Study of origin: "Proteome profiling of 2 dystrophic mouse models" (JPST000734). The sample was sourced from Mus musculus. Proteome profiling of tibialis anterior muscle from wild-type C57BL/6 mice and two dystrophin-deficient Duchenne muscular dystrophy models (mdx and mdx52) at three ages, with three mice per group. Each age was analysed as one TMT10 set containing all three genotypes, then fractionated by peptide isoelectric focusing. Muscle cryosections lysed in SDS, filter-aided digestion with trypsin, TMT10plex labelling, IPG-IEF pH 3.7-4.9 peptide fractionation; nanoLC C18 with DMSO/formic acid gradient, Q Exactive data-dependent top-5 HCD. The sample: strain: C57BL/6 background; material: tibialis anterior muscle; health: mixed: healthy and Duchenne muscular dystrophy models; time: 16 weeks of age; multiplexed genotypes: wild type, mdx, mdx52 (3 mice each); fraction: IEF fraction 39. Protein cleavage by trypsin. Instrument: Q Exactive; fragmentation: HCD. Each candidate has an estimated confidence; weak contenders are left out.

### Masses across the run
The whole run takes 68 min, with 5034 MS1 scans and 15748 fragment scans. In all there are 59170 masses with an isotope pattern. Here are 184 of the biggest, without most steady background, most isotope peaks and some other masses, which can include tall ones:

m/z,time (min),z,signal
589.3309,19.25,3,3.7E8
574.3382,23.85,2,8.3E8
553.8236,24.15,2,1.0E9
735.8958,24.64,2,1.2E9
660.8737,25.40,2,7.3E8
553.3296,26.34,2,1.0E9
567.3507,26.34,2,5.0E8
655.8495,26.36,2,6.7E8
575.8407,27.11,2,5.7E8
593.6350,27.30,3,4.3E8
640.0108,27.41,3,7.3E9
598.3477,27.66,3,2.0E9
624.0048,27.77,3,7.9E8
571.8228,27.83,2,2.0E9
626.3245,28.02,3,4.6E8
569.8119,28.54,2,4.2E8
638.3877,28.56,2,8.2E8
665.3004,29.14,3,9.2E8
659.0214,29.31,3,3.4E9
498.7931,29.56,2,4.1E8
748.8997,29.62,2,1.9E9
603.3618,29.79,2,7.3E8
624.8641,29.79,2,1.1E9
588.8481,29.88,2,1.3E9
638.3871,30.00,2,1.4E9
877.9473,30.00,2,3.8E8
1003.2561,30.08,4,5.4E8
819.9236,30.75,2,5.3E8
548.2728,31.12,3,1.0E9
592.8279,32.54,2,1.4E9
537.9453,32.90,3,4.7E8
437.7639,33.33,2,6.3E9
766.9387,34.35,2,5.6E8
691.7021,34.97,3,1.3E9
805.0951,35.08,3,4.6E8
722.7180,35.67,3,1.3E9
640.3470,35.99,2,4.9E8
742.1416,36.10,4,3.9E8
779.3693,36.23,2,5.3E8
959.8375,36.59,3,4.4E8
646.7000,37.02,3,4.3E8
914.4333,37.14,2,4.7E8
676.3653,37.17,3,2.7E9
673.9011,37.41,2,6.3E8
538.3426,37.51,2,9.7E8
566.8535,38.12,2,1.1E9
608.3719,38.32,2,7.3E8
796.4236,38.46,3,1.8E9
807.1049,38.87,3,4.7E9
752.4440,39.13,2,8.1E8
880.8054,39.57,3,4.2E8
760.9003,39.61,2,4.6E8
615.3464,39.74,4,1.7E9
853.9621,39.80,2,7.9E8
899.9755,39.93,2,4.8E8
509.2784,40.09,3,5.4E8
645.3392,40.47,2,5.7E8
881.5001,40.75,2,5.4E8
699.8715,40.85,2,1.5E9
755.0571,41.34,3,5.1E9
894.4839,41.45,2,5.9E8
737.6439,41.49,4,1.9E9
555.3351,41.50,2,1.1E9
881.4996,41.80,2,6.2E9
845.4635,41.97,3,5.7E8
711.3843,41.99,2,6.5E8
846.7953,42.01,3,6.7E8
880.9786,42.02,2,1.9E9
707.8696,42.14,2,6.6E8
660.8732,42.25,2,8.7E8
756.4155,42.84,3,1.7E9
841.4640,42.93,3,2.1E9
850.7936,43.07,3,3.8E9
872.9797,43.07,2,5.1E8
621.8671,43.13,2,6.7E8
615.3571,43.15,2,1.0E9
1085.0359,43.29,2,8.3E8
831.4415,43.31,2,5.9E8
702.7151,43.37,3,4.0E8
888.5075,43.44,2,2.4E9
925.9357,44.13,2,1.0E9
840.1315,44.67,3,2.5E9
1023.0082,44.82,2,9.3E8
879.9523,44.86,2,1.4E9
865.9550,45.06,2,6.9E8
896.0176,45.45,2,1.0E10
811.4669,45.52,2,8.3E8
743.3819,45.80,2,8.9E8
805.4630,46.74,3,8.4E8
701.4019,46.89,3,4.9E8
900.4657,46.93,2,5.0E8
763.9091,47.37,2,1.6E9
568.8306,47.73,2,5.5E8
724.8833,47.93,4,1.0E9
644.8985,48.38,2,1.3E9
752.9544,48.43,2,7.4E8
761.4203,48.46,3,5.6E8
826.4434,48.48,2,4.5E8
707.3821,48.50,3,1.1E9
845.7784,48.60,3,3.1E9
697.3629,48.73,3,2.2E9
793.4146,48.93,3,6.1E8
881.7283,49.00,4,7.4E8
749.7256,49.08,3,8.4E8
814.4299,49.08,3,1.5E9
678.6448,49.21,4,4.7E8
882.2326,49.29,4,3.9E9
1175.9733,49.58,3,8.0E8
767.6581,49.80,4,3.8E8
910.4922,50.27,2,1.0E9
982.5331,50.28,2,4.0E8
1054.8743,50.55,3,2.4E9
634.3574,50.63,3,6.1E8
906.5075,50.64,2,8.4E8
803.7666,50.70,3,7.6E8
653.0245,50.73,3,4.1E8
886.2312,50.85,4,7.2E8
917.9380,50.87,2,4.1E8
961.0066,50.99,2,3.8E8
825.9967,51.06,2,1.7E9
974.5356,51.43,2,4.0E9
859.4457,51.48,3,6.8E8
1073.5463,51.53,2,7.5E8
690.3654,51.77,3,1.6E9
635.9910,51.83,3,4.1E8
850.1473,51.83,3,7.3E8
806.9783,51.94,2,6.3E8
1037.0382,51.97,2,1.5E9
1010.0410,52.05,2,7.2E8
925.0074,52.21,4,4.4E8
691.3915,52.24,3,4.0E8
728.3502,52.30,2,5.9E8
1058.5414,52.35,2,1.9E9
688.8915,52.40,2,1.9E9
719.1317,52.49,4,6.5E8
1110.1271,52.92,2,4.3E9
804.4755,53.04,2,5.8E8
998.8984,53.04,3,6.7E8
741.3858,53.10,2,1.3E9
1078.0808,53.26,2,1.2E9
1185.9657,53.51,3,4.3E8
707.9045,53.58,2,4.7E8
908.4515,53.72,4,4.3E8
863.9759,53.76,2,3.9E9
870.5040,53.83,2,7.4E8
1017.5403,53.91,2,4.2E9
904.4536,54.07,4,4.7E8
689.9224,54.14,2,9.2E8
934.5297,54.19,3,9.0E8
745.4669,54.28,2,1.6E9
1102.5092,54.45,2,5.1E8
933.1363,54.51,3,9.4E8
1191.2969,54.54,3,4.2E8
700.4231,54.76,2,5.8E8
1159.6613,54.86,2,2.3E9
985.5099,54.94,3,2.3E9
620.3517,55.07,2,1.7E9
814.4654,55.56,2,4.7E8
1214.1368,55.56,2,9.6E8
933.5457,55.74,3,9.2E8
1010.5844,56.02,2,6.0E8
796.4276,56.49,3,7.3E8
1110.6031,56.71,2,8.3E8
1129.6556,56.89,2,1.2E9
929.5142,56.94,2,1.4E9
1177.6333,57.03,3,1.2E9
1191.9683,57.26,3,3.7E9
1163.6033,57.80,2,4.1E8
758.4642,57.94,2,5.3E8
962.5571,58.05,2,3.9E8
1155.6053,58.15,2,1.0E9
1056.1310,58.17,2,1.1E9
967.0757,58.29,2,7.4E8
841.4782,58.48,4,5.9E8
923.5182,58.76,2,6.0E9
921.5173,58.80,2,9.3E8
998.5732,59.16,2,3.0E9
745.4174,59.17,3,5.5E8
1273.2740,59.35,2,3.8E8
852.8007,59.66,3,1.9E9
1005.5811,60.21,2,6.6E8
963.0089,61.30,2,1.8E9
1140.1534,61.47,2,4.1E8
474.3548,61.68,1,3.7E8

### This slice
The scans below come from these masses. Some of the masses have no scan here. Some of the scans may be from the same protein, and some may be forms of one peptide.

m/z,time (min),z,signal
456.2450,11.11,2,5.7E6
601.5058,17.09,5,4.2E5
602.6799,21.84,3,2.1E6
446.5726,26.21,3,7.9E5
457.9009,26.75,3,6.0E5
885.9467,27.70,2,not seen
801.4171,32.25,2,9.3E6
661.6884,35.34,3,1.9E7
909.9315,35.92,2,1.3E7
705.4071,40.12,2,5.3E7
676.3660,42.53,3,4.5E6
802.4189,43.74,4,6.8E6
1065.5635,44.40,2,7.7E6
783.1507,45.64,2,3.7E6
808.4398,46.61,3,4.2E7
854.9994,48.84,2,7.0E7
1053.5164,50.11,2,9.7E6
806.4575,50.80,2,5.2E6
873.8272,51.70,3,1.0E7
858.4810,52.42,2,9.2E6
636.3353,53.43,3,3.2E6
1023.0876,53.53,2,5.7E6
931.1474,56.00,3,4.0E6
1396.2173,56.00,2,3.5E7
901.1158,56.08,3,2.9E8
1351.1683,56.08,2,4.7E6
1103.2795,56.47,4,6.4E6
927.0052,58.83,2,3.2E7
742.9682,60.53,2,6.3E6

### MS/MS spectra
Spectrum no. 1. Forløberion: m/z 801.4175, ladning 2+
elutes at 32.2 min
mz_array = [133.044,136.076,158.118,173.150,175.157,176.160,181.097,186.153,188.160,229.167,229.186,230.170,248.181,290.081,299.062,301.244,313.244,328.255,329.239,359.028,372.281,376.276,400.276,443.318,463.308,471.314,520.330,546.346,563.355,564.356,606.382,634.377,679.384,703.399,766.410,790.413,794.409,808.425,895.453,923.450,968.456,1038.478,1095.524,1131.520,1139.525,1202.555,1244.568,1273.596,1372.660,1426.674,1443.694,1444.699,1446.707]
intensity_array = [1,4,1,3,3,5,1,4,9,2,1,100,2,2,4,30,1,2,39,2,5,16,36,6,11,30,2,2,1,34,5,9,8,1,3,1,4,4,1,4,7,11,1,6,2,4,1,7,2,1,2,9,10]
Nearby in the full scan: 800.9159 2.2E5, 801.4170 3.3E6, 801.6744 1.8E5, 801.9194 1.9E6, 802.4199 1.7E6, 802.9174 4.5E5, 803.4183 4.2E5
Suggested sequence: (+229.16)-VAAYC(+57.02)EDTSK(+229.16), 99%
Labelled peaks:
133.04  Imm-C(cam)
136.08  Imm-Y
230.17  tag ion
290.08  int. C(+57.02)E
301.24  a1
329.24  b1
372.28  a2
376.28  y1
400.28  b2
443.32  a3
463.31  y2
471.31  b3
546.35  y3-H2O
564.36  y3
606.38  a4
634.38  b4
679.38  y4
766.41  a5
790.41  y5-H2O
794.41  b5
808.43  y5
895.45  a6
923.45  b6
968.46  y6
1038.48  b7
1131.52  y7
1139.53  b8
1202.56  y8
1273.60  y9

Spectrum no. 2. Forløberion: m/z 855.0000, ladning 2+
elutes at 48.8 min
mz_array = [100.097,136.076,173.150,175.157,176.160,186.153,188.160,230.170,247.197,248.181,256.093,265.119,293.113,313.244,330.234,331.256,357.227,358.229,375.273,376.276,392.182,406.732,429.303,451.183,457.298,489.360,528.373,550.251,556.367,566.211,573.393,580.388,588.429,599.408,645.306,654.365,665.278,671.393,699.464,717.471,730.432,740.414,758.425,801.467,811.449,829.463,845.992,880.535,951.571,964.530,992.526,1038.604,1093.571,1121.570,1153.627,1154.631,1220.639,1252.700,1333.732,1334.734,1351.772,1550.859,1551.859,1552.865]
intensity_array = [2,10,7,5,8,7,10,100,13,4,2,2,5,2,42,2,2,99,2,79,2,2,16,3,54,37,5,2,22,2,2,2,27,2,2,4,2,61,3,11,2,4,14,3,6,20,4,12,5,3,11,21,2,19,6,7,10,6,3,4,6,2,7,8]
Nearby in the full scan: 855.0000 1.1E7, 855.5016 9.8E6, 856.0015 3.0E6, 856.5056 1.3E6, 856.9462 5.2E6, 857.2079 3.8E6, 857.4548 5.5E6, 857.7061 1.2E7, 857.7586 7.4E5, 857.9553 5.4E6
Suggested sequence: (+229.16)-QVVDSAYEVIK(+229.16), 99%
Labelled peaks:
136.08  Imm-Y
230.17  tag ion
265.12  int. YE-CO
293.11  int. YE
330.23  a1
358.23  b1
376.28  y1
392.18  int. YEV
429.30  a2
451.18  int. SAYE
457.30  b2
489.36  y2
528.37  a3
556.37  b3
588.43  y3
654.37  b4-NH3
671.39  b4
699.46  y4-H2O
717.47  y4
730.43  a5
740.41  b5-H2O
758.43  b5
801.47  a6
811.45  b6-H2O
829.46  b6
845.99  prec-H2O 2+
880.54  y5
951.57  y6
964.53  a7
992.53  b7
1038.60  y7
1093.57  a8
1121.57  b8
1153.63  y8
1154.63  y8 M+1
1220.64  b9
1252.70  y9
1333.73  b10
1334.73  y10-NH3
1351.77  y10

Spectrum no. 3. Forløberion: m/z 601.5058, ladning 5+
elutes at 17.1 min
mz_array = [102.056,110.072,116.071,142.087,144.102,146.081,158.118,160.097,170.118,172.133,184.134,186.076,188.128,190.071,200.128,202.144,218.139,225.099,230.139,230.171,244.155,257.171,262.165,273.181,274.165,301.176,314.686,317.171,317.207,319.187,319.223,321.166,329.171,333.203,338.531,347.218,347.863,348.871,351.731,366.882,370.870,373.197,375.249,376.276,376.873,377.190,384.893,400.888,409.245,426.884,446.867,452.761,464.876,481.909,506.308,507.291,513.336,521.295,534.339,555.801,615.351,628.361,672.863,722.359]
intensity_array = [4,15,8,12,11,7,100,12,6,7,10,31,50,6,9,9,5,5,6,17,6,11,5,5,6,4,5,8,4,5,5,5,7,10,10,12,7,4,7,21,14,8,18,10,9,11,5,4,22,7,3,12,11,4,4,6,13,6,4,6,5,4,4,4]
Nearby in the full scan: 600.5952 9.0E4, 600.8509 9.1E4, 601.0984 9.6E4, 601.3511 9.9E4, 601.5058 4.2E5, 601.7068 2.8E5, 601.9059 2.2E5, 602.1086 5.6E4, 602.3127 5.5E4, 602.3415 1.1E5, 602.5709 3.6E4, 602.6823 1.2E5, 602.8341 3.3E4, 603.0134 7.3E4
Suggested sequence: (+229.16)-K(+229.16)DDSHSAEDSEDEK(+229.16)DDHK(+229.16), 99%
Labelled peaks:
102.06  Imm-E
110.07  Imm-H
230.17  tag ion
257.17  y2 2+
314.69  y3 2+
347.86  b5 3+
351.73  b2 2+
376.28  y1
376.87  b6 3+
409.25  b3 2+
452.76  b4 2+
481.91  b9 3+
513.34  y2
521.30  b5 2+
555.80  b6-H2O 2+
615.35  y6 2+
628.36  y3
672.86  y7 2+
722.36  b9 2+

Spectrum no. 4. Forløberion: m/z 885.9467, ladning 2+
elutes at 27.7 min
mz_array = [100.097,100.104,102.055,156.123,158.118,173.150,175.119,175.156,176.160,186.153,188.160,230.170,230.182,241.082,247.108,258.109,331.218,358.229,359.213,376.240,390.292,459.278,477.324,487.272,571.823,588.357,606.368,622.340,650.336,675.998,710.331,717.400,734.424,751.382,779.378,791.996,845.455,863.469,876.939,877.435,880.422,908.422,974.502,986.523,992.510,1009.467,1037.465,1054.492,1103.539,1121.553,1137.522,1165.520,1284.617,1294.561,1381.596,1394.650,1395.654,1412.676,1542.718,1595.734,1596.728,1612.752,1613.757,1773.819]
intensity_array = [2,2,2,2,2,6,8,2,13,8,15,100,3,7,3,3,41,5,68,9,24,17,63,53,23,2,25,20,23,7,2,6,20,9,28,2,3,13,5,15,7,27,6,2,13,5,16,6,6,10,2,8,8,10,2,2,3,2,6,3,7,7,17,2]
Suggested sequence: unassigned

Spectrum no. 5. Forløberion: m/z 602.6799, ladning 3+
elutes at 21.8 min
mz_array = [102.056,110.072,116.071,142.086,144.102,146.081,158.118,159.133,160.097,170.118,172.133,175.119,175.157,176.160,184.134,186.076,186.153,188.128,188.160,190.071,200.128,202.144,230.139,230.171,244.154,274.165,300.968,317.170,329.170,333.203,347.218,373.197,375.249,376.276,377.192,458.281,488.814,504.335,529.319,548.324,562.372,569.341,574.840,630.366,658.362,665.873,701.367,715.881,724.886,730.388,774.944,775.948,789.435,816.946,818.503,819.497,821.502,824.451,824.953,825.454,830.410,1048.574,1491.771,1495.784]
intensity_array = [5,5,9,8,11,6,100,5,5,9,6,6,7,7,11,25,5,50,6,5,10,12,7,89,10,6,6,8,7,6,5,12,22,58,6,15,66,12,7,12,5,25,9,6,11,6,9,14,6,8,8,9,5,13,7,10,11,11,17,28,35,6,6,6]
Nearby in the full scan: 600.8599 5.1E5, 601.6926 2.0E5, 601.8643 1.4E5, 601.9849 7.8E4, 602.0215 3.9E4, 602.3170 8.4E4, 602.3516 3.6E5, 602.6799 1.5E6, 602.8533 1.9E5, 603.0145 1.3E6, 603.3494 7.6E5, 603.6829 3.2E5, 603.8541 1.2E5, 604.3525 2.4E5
Suggested sequence: (+229.16)-K(+100.02)AEGDAK(+229.16)GDK(+229.16), 90%
Labelled peaks:
102.06  Imm-E
230.17  tag ion
376.28  y1
458.28  b1
488.81  y5 2+
529.32  b2
548.32  y3
574.84  y7 2+
630.37  a3
658.36  b3
665.87  y9-H2O 2+
715.88  b9 2+
830.41  b5

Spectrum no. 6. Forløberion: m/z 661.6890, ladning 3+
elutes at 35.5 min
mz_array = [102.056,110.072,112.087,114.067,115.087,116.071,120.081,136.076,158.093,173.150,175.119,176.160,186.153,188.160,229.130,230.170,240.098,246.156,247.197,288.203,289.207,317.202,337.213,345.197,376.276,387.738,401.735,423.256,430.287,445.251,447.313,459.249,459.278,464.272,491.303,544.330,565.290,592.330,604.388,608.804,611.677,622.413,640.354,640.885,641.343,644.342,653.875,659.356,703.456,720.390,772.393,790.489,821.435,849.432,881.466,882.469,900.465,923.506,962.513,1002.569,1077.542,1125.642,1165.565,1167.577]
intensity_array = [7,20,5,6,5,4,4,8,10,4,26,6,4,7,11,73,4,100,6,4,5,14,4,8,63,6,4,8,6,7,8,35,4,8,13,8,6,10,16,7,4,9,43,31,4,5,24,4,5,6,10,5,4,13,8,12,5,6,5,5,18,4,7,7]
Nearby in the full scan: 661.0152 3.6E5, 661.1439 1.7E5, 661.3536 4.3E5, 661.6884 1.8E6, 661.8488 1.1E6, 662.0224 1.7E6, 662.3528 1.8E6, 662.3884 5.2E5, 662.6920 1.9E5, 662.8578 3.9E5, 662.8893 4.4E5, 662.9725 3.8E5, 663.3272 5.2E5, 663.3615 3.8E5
Suggested sequence: (+229.16)-SLSREDM(+15.99)ESVLDK(+229.16), 99%
Labelled peaks:
102.06  Imm-E
112.09  Imm-R-NH3
230.17  tag ion
246.16  y2 2+
289.21  a1
317.20  b1
337.21  b4 2+
376.28  y1
401.74  b5 2+
430.29  b2
459.25  b6 2+
491.30  y2
604.39  y3
640.35  prec-CH4SO 3+
703.46  y4
790.49  y5
900.47  b6-NH3
1002.57  y7-CH4SO
Looks chimeric with: (+229.16)-SFQQELDAR (2+, m/z 661.85): y1 175.12, b2 464.27, b3 592.33, b4 720.39, b5 849.43, b6 962.51, b7 1077.54

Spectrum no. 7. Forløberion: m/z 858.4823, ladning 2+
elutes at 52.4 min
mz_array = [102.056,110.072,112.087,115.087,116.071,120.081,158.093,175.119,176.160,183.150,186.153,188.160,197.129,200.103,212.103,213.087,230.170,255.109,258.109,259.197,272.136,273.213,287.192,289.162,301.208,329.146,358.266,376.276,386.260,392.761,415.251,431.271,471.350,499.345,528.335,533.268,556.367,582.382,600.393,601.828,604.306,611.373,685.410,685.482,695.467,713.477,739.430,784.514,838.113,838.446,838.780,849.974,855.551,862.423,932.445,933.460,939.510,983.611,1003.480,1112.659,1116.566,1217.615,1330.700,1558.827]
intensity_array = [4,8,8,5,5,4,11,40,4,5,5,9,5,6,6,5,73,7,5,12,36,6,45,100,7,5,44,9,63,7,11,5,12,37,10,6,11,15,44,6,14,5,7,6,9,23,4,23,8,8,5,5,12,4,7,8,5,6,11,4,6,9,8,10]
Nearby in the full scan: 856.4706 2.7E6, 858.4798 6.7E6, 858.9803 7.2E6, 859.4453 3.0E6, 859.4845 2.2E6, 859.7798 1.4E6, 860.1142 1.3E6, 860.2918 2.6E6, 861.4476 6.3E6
Suggested sequence: (+229.16)-GVITIAAQELSDNR, 99%
Labelled peaks:
102.06  Imm-E
112.09  Imm-R-NH3
158.09  y1-NH3
175.12  y1
200.10  int. AQ
230.17  tag ion
258.11  int. QE
259.20  a1
272.14  y2-NH3
287.19  b1
289.16  y2
329.15  int. AQE
358.27  a2
386.26  b2
471.35  a3
499.35  b3
582.38  b4-H2O
600.39  b4
604.31  y5
685.48  a5
695.47  b5-H2O
713.48  b5
784.51  b6
849.97  prec-NH3 2+
855.55  b7
932.45  y8
983.61  b8
1003.48  y9
1112.66  b9
1116.57  y10
1217.62  y11
1330.70  y12

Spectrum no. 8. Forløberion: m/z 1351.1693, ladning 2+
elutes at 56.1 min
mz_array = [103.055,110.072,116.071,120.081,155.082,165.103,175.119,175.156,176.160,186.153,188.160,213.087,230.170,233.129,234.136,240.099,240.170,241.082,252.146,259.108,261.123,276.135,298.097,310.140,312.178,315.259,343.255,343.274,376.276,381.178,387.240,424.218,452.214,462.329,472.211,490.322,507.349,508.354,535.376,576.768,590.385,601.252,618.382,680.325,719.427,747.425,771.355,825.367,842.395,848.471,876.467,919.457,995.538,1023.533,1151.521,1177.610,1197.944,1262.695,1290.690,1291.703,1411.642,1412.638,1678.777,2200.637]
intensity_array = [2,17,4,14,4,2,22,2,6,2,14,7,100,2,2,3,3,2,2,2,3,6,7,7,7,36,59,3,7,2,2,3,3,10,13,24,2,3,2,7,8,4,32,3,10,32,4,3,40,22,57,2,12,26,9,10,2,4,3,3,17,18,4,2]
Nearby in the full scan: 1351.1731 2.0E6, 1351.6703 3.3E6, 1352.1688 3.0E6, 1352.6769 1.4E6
Suggested sequence: (+229.16)-LFQEEFPGIPYPPDAAVEC(+57.02)HR, 99%
Labelled peaks:
110.07  Imm-H
120.08  Imm-F
155.08  int. PG
175.12  y1
213.09  int. PD
230.17  tag ion
233.13  int. PY-CO
261.12  int. PY
276.14  int. FQ
298.10  int. C(+57.02)H
310.14  int. PPD
312.18  y2
315.26  a1
343.26  b1
381.18  int. PPDA
452.21  int. PPDAA
462.33  a2
472.21  y3
490.32  b2
590.39  a3
601.25  y4
618.38  b3
719.43  a4
747.43  b4
771.36  y6
825.37  y7-NH3
842.40  y7
848.47  a5
876.47  b5
995.54  a6
1023.53  b6
1151.52  y10
1177.61  b8
1262.70  a9
1290.69  b9
1291.70  b9 M+1
1411.64  y12
1412.64  y12 M+1

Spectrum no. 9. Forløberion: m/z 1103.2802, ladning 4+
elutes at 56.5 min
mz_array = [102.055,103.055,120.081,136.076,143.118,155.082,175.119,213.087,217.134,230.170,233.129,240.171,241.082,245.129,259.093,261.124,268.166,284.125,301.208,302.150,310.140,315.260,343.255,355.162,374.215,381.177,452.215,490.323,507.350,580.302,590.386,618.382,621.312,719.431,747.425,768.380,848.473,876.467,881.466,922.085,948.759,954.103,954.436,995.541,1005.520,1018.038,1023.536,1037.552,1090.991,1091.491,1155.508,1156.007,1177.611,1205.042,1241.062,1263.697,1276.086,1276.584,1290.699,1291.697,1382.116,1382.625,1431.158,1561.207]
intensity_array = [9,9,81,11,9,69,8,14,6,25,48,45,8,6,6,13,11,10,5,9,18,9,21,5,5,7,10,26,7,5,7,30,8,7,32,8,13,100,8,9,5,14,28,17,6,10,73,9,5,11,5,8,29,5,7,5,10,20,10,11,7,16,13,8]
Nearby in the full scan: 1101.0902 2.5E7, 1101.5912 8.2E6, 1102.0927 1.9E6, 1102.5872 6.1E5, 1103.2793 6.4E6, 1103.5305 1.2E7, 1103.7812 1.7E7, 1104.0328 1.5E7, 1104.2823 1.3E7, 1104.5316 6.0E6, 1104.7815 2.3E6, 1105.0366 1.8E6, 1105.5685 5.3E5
Against scan 8, the neutral mass is about 1708.77 Da heavier. The peaks in common include that scan's b2, b3, b4, b5, b6, b8, b9 and y1.
Suggested sequence: (+229.16)-LFQEEFPGIPYPPDAAVEC(+57.02)HRGEC(+57.02)QSEGVLFFQGNR, 99%
Labelled peaks:
102.06  Imm-E
120.08  Imm-F
136.08  Imm-Y
155.08  int. PG
175.12  y1
213.09  int. PD
217.13  int. FP-CO
230.17  tag ion
233.13  int. PY-CO
241.08  int. EE-H2O
245.13  int. FP
259.09  int. EE
261.12  int. PY
268.17  int. PGI
284.13  int. PDA
302.15  int. FPG
310.14  int. PPD
315.26  a1
343.26  b1
355.16  int. PDAA
381.18  int. PPDA
452.22  int. PPDAA
490.32  b2
590.39  a3
618.38  b3
621.31  y5
719.43  a4
747.43  b4
768.38  y6
848.47  a5
876.47  b5
881.47  y7
954.10  y25 3+
954.44  y25 3+ M+1
995.54  a6
1005.52  b6-H2O
1023.54  b6
1037.55  y9
1090.99  y18 2+
1091.49  y18 2+ M+1
1155.51  y19 2+
1156.01  y19 2+ M+1
1177.61  b8
1205.04  y20 2+
1276.09  y22 2+
1276.58  y22 2+ M+1
1290.70  b9
1291.70  b9 M+1
1382.12  y24 2+
1382.63  y24 2+ M+1

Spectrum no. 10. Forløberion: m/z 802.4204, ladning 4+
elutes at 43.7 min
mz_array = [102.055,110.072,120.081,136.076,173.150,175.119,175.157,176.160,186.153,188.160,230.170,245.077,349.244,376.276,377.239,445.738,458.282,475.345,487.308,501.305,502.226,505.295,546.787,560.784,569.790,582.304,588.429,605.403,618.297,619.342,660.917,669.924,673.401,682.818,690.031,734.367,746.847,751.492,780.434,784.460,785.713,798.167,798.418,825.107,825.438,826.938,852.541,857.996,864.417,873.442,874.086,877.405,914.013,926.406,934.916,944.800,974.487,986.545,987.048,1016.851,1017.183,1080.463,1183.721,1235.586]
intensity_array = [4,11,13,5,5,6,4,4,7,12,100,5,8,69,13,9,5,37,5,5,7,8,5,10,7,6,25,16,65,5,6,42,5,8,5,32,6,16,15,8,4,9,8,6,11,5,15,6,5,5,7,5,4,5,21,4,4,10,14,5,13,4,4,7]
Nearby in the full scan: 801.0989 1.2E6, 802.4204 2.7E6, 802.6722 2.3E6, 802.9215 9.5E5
Suggested sequence: (+229.16)-FQNDRTEDEQFNDEK(+229.16)TYLVK(+229.16), 99%
Labelled peaks:
102.06  Imm-E
120.08  Imm-F
136.08  Imm-Y
230.17  tag ion
245.08  int. ED
349.24  a1
376.28  y1
377.24  b1
445.74  b5 2+
475.35  y2
487.31  int. EK(+229.16)
502.23  int. DRTE
505.30  b2
560.78  b7 2+
588.43  y3
605.40  y6 2+
618.30  b8 2+
619.34  b3
660.92  y7-H2O 2+
669.92  y7 2+
682.82  b9 2+
734.37  b4
746.85  b10 2+
751.49  y4
784.46  y9 2+
785.71  b15 3+
798.17  prec-NH3 4+
798.42  prec-NH3 4+ M+1
825.11  y16 3+
825.44  y16 3+ M+1
852.54  y5
858.00  y10 2+
873.44  b5-NH3
877.41  b12 2+
926.41  b13-NH3 2+
934.92  b13 2+
974.49  b6-NH3
986.55  y12 2+
987.05  y12 2+ M+1
1235.59  b8

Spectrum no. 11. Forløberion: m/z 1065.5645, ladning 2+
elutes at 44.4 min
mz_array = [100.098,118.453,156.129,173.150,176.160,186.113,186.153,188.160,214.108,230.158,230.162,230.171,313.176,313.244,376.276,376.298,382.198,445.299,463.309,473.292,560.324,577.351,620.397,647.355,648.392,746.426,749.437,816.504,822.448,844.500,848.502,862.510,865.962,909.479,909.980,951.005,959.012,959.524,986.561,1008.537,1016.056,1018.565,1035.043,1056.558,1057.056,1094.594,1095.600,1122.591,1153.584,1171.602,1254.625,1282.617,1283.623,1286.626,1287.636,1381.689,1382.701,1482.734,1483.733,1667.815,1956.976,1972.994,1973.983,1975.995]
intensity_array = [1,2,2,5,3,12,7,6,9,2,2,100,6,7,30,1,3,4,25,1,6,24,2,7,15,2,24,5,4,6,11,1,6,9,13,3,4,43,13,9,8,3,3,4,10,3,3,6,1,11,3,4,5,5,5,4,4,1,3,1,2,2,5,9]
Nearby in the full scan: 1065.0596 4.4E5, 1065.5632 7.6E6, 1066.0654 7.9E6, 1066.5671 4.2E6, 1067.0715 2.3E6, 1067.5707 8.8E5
Suggested sequence: (+229.16)-IVSSK(+100.02)DYC(+57.02)VTANSK(+229.16), 90%
Labelled peaks:
230.17  tag ion
376.28  y1
445.30  y2-H2O
463.31  y2
560.32  y3-NH3
577.35  y3
648.39  y4
749.44  y5
816.50  a5
844.50  b5
848.50  y6
959.52  b6
1008.54  y7
1056.56  prec-H2O 2+
1057.06  prec-NH3 2+
1094.59  a7
1095.60  a7 M+1
1122.59  b7
1153.58  y8-H2O
1171.60  y8
1254.63  a8
1282.62  b8
1283.62  b8 M+1
1286.63  y9
1287.64  y9 M+1
1381.69  b9
1382.70  b9 M+1
1482.73  b10
1667.82  b12

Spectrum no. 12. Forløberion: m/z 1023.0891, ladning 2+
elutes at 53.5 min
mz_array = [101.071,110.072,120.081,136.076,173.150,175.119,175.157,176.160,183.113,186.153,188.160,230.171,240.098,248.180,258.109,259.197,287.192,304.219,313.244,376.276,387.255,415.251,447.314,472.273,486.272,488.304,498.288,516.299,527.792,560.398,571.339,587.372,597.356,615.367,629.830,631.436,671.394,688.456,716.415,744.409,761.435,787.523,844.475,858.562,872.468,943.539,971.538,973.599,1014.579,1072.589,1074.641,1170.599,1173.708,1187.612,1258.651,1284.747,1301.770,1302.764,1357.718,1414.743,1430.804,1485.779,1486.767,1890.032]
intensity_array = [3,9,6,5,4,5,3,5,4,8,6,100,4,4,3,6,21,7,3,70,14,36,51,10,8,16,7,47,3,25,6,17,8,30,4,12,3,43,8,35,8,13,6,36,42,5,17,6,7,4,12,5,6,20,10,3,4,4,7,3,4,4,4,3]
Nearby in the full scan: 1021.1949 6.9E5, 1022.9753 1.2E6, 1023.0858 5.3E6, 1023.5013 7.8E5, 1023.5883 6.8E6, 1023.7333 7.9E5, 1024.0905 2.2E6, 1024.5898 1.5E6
Suggested sequence: (+229.16)-GQTVEQVTN(+0.98)AVGALAK(+229.16), 99%
Labelled peaks:
101.07  Imm-Q
230.17  tag ion
240.10  int. EQ-H2O
258.11  int. EQ
259.20  a1
287.19  b1
376.28  y1
387.26  a2
415.25  b2
447.31  y2
488.30  a3
498.29  b3-H2O
516.30  b3
560.40  y3
587.37  a4
597.36  b4-H2O
615.37  b4
631.44  y4
688.46  y5
716.42  a5
744.41  b5
787.52  y6
844.48  a6
858.56  y7
872.47  b6
943.54  a7
971.54  b7
973.60  y8
1014.58  prec-NH3 2+
1072.59  b8
1074.64  y9
1173.71  y10
1187.61  b9
1258.65  b10
1284.75  y11-NH3
1301.77  y11
1302.76  y11 M+1
1357.72  b11
1414.74  b12
1430.80  y12
1485.78  b13

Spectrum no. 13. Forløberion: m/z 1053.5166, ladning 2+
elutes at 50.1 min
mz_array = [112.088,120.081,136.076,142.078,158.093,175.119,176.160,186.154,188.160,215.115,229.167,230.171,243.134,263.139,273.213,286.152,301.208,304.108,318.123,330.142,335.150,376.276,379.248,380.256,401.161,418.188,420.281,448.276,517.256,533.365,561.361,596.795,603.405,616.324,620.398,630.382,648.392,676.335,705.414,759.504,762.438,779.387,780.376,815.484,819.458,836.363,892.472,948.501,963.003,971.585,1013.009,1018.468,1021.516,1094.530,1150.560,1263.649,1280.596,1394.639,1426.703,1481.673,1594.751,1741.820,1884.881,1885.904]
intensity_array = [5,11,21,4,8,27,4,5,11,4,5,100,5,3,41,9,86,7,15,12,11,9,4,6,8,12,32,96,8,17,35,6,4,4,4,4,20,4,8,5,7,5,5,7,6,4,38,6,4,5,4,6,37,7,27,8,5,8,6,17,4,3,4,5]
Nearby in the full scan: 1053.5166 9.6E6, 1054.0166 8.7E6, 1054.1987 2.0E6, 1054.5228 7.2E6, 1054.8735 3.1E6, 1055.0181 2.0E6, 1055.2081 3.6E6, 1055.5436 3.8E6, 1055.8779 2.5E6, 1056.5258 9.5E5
Suggested sequence: (+229.16)-AFISGGGESDIYVVM(+15.99)C(+57.02)R, 99%
Labelled peaks:
112.09  Imm-R-NH3
120.08  Imm-F
136.08  Imm-Y
158.09  y1-NH3
175.12  y1
230.17  tag ion
263.14  int. YV
273.21  a1
301.21  b1
318.12  y2-NH3
335.15  y2
418.19  y3-CH4SO
420.28  a2
448.28  b2
517.26  y4-CH4SO
533.37  a3
561.36  b3
616.32  y5-CH4SO
620.40  a4
630.38  b4-H2O
648.39  b4
705.41  b5
762.44  b6
779.39  y6-CH4SO
819.46  b7
892.47  y7-CH4SO
948.50  b8
1021.52  prec-CH4SO 2+
1094.53  y9-CH4SO
1150.56  b10
1263.65  b11
1280.60  y11-CH4SO
1394.64  y13-CH4SO
1426.70  b12
1481.67  y14-CH4SO
1594.75  y15-CH4SO
1741.82  y16-CH4SO

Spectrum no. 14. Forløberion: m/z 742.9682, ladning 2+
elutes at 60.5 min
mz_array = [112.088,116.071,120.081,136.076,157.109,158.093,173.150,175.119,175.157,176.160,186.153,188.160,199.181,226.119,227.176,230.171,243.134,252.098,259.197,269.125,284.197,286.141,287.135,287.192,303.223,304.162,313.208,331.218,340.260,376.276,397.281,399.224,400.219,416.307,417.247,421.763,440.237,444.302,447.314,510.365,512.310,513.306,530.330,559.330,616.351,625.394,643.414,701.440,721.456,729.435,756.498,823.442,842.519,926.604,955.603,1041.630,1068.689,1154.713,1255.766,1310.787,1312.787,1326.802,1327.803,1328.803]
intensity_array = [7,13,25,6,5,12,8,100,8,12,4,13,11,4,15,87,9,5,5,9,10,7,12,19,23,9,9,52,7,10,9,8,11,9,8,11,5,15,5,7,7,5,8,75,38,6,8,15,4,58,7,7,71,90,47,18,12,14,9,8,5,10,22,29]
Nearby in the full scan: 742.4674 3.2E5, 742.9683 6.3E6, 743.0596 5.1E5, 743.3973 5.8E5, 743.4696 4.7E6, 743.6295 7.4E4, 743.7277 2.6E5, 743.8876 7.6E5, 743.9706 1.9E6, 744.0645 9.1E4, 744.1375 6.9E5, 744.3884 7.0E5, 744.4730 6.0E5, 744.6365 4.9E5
Suggested sequence: (+229.16)-TIDGILLLIER, 99%
Labelled peaks:
112.09  Imm-R-NH3
157.11  y1-H2O
158.09  y1-NH3
175.12  y1
199.18  int. IL-CO
227.18  int. IL
230.17  tag ion
243.13  int. IE
284.20  int. GIL
286.14  int. IDG
287.14  y2-NH3
303.22  a1
304.16  y2
313.21  y5-H2O 2+
331.22  b1
340.26  int. ILL
397.28  int. GILL
399.22  int. IDGI
400.22  y3-NH3
416.31  a2
417.25  y3
444.30  b2
513.31  y4-NH3
530.33  y4
559.33  b3
616.35  b4
643.41  y5
701.44  a5
729.44  b5
756.50  y6
842.52  b6
926.60  y8
955.60  b7
1041.63  y9
1068.69  b8
1154.71  y10

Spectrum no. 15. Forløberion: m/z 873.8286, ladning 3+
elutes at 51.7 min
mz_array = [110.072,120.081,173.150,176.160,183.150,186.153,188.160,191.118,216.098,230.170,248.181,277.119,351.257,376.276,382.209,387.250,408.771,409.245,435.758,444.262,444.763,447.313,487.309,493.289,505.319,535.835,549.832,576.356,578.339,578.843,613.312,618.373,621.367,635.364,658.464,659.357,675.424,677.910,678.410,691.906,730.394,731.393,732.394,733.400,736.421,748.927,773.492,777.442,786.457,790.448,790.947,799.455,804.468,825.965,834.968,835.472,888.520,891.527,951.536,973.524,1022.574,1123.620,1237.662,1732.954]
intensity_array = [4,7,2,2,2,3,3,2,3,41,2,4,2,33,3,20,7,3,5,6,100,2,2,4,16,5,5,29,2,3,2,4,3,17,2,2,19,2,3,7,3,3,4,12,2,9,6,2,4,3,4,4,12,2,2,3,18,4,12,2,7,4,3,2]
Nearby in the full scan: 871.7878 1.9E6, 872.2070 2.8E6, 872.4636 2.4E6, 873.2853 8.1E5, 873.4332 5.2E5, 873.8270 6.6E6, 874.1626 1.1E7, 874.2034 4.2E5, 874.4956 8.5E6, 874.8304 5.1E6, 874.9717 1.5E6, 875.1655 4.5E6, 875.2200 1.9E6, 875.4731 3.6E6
Suggested sequence: (+229.16)-IESQAARLLSLEGRTGMAEK(+229.16) with an M+1 precursor, 45%
Labelled peaks:
230.17  tag ion
376.28  y1
487.31  y2-H2O
493.29  b7 2+
505.32  y2
549.83  b8 2+
576.36  y3
790.45  b13-H2O 2+
790.95  b13-NH3 2+
799.46  b13 2+

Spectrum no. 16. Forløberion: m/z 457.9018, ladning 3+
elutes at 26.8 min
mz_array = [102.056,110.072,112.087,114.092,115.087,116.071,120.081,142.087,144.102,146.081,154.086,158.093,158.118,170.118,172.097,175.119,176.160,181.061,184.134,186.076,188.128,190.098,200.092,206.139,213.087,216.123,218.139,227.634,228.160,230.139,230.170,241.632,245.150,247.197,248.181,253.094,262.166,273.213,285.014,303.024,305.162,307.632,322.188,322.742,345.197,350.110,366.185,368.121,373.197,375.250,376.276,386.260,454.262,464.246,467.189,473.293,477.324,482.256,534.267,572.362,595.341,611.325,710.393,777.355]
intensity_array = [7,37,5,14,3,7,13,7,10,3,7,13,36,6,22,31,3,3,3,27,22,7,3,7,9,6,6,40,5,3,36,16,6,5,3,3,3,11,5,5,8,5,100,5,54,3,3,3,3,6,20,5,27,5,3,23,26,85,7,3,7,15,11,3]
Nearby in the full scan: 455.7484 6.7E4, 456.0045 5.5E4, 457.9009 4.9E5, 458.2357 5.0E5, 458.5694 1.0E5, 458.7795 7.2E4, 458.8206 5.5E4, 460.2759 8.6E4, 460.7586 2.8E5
Suggested sequence: (+229.16)-DHLENPDFR, 99%
Labelled peaks:
102.06  Imm-E
110.07  Imm-H
112.09  Imm-R-NH3
120.08  Imm-F
158.09  y1-NH3
175.12  y1
213.09  int. PD
230.17  tag ion
241.63  b2 2+
305.16  y2-NH3
322.19  y2
345.20  b1
454.26  a2
464.25  b2-H2O
482.26  b2
534.27  y4
595.34  b3
777.36  y6

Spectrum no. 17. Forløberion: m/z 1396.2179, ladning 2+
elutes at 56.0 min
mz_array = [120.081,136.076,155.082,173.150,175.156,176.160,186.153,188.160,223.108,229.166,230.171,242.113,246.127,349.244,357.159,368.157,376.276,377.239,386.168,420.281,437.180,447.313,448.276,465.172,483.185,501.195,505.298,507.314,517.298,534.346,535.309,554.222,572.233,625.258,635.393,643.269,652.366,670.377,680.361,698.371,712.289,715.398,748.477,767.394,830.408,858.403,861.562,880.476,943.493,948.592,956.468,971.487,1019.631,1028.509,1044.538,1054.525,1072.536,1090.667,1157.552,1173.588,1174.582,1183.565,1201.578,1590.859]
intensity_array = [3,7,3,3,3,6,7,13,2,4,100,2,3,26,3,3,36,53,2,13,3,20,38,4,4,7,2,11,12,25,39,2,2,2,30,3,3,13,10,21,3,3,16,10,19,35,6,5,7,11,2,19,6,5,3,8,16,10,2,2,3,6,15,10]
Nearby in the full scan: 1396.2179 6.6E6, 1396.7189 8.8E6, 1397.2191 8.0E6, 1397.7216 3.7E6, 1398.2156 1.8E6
Suggested sequence: (+229.16)-FASYC(+57.02)LTEPGSGSDAASLLTSAK(+229.16), 99%
Labelled peaks:
120.08  Imm-F
136.08  Imm-Y
155.08  int. PG
230.17  tag ion
242.11  int. PGS
349.24  a1
376.28  y1
377.24  b1
386.17  int. PGSGS
420.28  a2
447.31  y2
448.28  b2
501.20  int. PGSGSD
507.31  a3
517.30  b3-H2O
534.35  y3
535.31  b3
635.39  y4
670.38  a4
680.36  b4-H2O
698.37  b4
748.48  y5
830.41  a5
858.40  b5
861.56  y6
943.49  a6
948.59  y7
971.49  b6
1019.63  y8
1044.54  a7
1054.53  b7-H2O
1072.54  b7
1090.67  y9
1173.59  a8
1174.58  a8 M+1
1183.57  b8-H2O
1201.58  b8
1590.86  y15

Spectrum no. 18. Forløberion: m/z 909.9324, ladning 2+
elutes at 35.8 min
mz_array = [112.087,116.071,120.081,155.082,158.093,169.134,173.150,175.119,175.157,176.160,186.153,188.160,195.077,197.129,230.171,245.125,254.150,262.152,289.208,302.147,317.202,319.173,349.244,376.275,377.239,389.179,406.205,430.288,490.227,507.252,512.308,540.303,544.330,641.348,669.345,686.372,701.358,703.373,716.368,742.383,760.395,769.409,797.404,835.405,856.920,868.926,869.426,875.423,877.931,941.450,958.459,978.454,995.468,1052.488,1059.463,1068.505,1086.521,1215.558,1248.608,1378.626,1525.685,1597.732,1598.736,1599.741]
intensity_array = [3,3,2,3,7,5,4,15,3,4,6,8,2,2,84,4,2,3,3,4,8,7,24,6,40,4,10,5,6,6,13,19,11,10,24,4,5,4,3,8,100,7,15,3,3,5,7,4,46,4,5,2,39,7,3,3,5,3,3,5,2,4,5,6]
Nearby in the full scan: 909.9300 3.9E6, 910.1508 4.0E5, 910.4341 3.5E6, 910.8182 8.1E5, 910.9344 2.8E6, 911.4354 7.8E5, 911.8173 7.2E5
Suggested sequence: (+229.16)-FYEQM(+15.99)N(+0.98)GPVTSGSR, 99%
Labelled peaks:
112.09  Imm-R-NH3
120.08  Imm-F
155.08  int. GP
158.09  y1-NH3
169.13  int. PV-CO
175.12  y1
197.13  int. PV
230.17  tag ion
245.13  y2-NH3
254.15  int. GPV
262.15  y2
302.15  y3-NH3
319.17  y3
349.24  a1
377.24  b1
389.18  y4-NH3
406.21  y4
490.23  y5-NH3
507.25  y5
512.31  a2
540.30  b2
641.35  a3
669.35  b3
703.37  y7
742.38  y8-H2O
760.40  y8
769.41  a4
797.40  b4
875.42  y9
877.93  prec-CH4SO 2+
958.46  y10-CH4SO
995.47  b6-CH4SO
1052.49  b7-CH4SO
1059.46  b6
1086.52  y11-CH4SO
1215.56  y12-CH4SO
1248.61  b9-CH4SO
1378.63  y13-CH4SO

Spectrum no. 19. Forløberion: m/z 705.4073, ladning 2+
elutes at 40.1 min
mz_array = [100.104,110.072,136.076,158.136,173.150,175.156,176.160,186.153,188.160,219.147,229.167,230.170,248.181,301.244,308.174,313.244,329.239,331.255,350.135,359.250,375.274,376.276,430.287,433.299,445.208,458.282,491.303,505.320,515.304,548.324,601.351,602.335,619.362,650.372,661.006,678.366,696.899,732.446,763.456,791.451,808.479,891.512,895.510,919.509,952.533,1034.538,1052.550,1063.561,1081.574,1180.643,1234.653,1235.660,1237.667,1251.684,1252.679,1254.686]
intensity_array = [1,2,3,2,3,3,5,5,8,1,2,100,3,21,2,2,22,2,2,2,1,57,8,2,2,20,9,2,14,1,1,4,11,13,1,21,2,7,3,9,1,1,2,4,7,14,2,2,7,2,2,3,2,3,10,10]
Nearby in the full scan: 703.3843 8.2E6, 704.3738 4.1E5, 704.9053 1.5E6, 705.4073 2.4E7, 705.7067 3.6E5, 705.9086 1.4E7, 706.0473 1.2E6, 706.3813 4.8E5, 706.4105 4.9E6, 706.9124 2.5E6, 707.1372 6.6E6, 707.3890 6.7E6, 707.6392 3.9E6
Suggested sequence: (+229.16)-VEGYIQDK(+229.16), 99%
Labelled peaks:
136.08  Imm-Y
230.17  tag ion
301.24  a1
329.24  b1
350.14  int. EGY
359.25  y1-NH3
376.28  y1
430.29  a2
458.28  b2
491.30  y2
515.30  b3
601.35  y3-H2O
602.34  y3-NH3
619.36  y3
650.37  a4
678.37  b4
696.90  prec-NH3 2+
732.45  y4
763.46  a5
791.45  b5
891.51  a6
895.51  y5
919.51  b6
952.53  y6
1034.54  b7
1063.56  y7-H2O
1081.57  y7

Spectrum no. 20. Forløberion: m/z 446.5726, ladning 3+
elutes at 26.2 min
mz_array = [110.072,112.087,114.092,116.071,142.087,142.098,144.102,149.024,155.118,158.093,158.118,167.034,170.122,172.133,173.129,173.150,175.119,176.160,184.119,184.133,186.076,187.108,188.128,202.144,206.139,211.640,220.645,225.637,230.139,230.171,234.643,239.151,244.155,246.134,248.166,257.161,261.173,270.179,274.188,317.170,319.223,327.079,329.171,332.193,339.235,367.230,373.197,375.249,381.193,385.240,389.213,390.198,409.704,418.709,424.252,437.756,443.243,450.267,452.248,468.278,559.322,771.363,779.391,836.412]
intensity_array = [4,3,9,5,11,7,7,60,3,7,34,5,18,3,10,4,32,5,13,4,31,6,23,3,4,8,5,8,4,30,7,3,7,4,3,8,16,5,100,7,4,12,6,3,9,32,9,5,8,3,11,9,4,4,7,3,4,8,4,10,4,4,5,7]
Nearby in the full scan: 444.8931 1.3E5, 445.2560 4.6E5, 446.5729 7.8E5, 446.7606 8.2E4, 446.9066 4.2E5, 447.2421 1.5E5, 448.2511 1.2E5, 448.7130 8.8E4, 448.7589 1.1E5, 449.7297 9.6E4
Suggested sequence: (+229.16)-HTVD(-18.01)DGLDVR, 45% / (+229.16)-HTVDD(-18.01)GLDVR, 45%
These differ only in where the modification sits.
Labelled peaks (top candidate):
110.07  Imm-H
112.09  Imm-R-NH3
158.09  y1-NH3
175.12  y1
184.12  b1 2+
225.64  b2-H2O 2+
230.17  tag ion
234.64  b2 2+
257.16  y2-NH3
274.19  y2
339.24  a1
367.23  b1
381.19  b5-H2O 2+
389.21  y3
390.20  b5 2+
409.70  b6-H2O 2+
418.71  b6 2+
450.27  b2-H2O
468.28  b2
559.32  y5
771.36  y7
779.39  b5
836.41  b6

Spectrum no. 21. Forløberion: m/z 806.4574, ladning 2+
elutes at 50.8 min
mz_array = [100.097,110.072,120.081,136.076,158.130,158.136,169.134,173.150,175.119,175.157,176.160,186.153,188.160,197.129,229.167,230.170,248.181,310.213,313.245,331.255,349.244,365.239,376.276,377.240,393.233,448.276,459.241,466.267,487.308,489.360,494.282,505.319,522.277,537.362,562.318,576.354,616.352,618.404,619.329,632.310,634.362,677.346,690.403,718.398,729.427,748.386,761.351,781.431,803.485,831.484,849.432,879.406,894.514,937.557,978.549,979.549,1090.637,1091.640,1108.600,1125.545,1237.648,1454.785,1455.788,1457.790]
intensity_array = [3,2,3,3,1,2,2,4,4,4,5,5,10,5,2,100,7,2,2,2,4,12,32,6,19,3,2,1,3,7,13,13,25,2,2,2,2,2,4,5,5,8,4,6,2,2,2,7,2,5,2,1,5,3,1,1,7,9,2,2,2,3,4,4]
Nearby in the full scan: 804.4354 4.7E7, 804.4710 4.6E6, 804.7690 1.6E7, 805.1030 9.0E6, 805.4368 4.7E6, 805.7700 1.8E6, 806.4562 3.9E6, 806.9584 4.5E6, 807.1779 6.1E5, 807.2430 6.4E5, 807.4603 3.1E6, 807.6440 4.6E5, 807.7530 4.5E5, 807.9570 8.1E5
Suggested sequence: (+229.16)-YEPVLFEEK(+229.16), 99%
Labelled peaks:
120.08  Imm-F
136.08  Imm-Y
230.17  tag ion
310.21  int. PVL
365.24  a1
376.28  y1
393.23  b1
487.31  y2-H2O
494.28  a2
505.32  y2
522.28  b2
616.35  y3-H2O
619.33  b3
634.36  y3
690.40  a4
718.40  b4
781.43  y4
803.49  a5
831.48  b5
894.51  y5
978.55  b6
979.55  b6 M+1
1090.64  y7
1091.64  y7 M+1

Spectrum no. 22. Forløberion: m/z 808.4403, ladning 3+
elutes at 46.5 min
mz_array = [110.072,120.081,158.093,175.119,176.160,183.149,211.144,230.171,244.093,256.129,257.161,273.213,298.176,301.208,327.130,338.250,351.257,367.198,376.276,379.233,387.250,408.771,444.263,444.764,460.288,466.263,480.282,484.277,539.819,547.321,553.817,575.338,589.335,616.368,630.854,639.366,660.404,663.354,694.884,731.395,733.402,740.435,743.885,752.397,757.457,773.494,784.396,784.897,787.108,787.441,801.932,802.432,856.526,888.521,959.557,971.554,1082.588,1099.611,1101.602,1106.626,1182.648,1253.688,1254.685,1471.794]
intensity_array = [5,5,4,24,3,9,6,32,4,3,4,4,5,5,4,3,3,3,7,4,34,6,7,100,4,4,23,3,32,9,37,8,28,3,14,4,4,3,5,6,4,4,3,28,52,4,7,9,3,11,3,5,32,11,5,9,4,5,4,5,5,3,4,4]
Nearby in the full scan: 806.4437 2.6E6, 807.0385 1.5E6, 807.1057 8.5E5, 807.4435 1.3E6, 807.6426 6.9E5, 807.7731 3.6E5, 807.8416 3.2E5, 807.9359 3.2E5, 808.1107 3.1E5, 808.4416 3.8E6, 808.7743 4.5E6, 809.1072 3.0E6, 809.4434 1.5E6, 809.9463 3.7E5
Suggested sequence: (+229.16)-AK(+229.16)DDAFAM(+15.99)QDVPLSSVVR, 99%
Labelled peaks:
120.08  Imm-F
158.09  y1-NH3
175.12  y1
183.15  int. PL-CO
211.14  int. PL
230.17  tag ion
244.09  int. QD
257.16  y2-NH3
273.21  a1
298.18  int. PLS
301.21  b1
379.23  y7 2+
387.25  b3 2+
444.76  b4 2+
460.29  y4
480.28  b5 2+
484.28  int. PLSSV
547.32  y5
553.82  b6 2+
589.34  b7 2+
660.40  y6
740.44  y7-NH3
757.46  y7
773.49  b3
784.40  b10 2+
784.90  b10 2+ M+1
787.11  prec-CH4SO 3+
802.43  prec-H2O 3+
856.53  y8
888.52  b4
959.56  b5
971.55  y9
1082.59  y10-NH3
1099.61  y10
1106.63  b6
1182.65  y11-CH4SO
1253.69  y12-CH4SO
1254.69  y12-CH4SO M+1
1471.79  y14-CH4SO

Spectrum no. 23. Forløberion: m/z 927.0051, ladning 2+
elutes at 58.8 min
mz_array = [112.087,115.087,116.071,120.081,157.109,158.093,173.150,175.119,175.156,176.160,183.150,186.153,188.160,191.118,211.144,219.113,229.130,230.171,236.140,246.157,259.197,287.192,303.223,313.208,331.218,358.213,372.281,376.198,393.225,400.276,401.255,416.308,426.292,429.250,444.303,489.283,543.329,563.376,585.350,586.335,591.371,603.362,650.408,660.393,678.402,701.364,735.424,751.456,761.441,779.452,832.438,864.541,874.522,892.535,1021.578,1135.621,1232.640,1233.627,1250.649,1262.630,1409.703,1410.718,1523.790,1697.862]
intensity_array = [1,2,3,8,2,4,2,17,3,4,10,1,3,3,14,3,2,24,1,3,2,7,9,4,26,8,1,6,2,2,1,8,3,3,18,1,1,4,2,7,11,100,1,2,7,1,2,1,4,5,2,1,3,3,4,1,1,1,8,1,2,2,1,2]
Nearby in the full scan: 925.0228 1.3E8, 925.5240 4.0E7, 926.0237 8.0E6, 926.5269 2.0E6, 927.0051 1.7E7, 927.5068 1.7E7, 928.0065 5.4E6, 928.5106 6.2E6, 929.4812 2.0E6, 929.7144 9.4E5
Suggested sequence: (+229.16)-TIFSTLENDPLFAR, 99%
Labelled peaks:
112.09  Imm-R-NH3
120.08  Imm-F
157.11  y1-H2O
158.09  y1-NH3
175.12  y1
183.15  int. PL-CO
191.12  int. FA-CO
211.14  int. PL
219.11  int. FA
229.13  y2-NH3
230.17  tag ion
246.16  y2
303.22  a1
331.22  b1
358.21  int. PLF
376.20  y3-NH3
393.23  y3
416.31  a2
426.29  b2-H2O
429.25  int. PLFA
444.30  b2
489.28  y4-NH3
563.38  a3
586.34  y5-NH3
591.37  b3
603.36  y5
650.41  a4
660.39  b4-H2O
678.40  b4
701.36  y6-NH3
751.46  a5
761.44  b5-H2O
779.45  b5
832.44  y7
864.54  a6
874.52  b6-H2O
892.54  b6
1021.58  b7
1135.62  b8
1232.64  b9-H2O
1233.63  b9-NH3
1250.65  b9
1262.63  y11
1409.70  y12
1410.72  y12 M+1

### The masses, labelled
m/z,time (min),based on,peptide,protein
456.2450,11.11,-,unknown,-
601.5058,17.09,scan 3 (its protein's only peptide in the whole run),(+229.16)-K(+229.16)DDSHSAEDSEDEK(+229.16)DDHK(+229.16),Nucks1 (rests on one peptide)
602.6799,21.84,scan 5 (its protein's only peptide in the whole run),(+229.16)-K(+100.02)AEGDAK(+229.16)GDK(+229.16),Hmgn2 (rests on one peptide)
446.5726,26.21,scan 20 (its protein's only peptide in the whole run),(+229.16)-HTVD(-18.01)DGLDVR (site uncertain),Cand2 (rests on one peptide)
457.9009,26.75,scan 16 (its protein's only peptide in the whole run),(+229.16)-DHLENPDFR,Plcg2 (rests on one peptide)
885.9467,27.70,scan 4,unknown,-
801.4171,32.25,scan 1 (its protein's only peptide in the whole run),(+229.16)-VAAYC(+57.02)EDTSK(+229.16),Atraid (rests on one peptide)
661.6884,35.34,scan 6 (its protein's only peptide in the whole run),(+229.16)-SLSREDM(+15.99)ESVLDK(+229.16),Srpra (rests on one peptide)
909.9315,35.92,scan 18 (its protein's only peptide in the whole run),(+229.16)-FYEQM(+15.99)N(+0.98)GPVTSGSR,Eef1d (rests on one peptide)
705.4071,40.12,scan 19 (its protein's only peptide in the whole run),(+229.16)-VEGYIQDK(+229.16),Osbpl1a (or a close relative) (rests on one peptide)
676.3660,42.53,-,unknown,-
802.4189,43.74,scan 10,(+229.16)-FQNDRTEDEQFNDEK(+229.16)TYLVK(+229.16),Cab39
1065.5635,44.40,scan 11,(+229.16)-IVSSK(+100.02)DYC(+57.02)VTANSK(+229.16),Ldha
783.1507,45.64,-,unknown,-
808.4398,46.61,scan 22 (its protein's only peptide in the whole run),(+229.16)-AK(+229.16)DDAFAM(+15.99)QDVPLSSVVR,Mrpl11 (rests on one peptide)
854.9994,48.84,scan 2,(+229.16)-QVVDSAYEVIK(+229.16),Ldha
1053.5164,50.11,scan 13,(+229.16)-AFISGGGESDIYVVM(+15.99)C(+57.02)R,Acad8
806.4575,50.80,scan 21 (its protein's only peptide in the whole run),(+229.16)-YEPVLFEEK(+229.16),Kcnj2 (rests on one peptide)
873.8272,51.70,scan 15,(+229.16)-IESQAARLLSLEGRTGMAEK(+229.16) with an M+1 precursor (only a guess),-
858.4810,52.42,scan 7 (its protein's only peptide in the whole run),(+229.16)-GVITIAAQELSDNR,Cpne2 (rests on one peptide)
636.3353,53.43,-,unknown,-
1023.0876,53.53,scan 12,(+229.16)-GQTVEQVTN(+0.98)AVGALAK(+229.16),Myh2
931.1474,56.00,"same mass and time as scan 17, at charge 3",(+229.16)-FASYC(+57.02)LTEPGSGSDAASLLTSAK(+229.16),Acad8
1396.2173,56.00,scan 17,(+229.16)-FASYC(+57.02)LTEPGSGSDAASLLTSAK(+229.16),Acad8
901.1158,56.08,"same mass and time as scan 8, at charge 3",(+229.16)-LFQEEFPGIPYPPDAAVEC(+57.02)HR,Hpx
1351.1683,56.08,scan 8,(+229.16)-LFQEEFPGIPYPPDAAVEC(+57.02)HR,Hpx
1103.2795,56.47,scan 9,(+229.16)-LFQEEFPGIPYPPDAAVEC(+57.02)HRGEC(+57.02)QSEGVLFFQGNR,Hpx
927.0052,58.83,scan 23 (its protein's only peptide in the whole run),(+229.16)-TIFSTLENDPLFAR,Acox3 (rests on one peptide)
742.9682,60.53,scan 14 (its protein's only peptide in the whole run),(+229.16)-TIDGILLLIER,Cul4b (rests on one peptide)

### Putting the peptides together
- Scans 2 and 11: 2 peptides of L-lactate dehydrogenase A chain (Ldha, P06151). These scans cover residues 77-90 and 233-243 of its 332 residues.
- Scans 8 and 9: 2 peptides of Hemopexin (Hpx, Q91X72). These scans cover residues 130-165 of its 460 residues.
- Scans 13 and 17: 2 peptides of Isobutyryl-CoA dehydrogenase, mitochondrial (Acad8, Q9D7B6). These scans cover residues 153-175 and 188-204 of its 413 residues.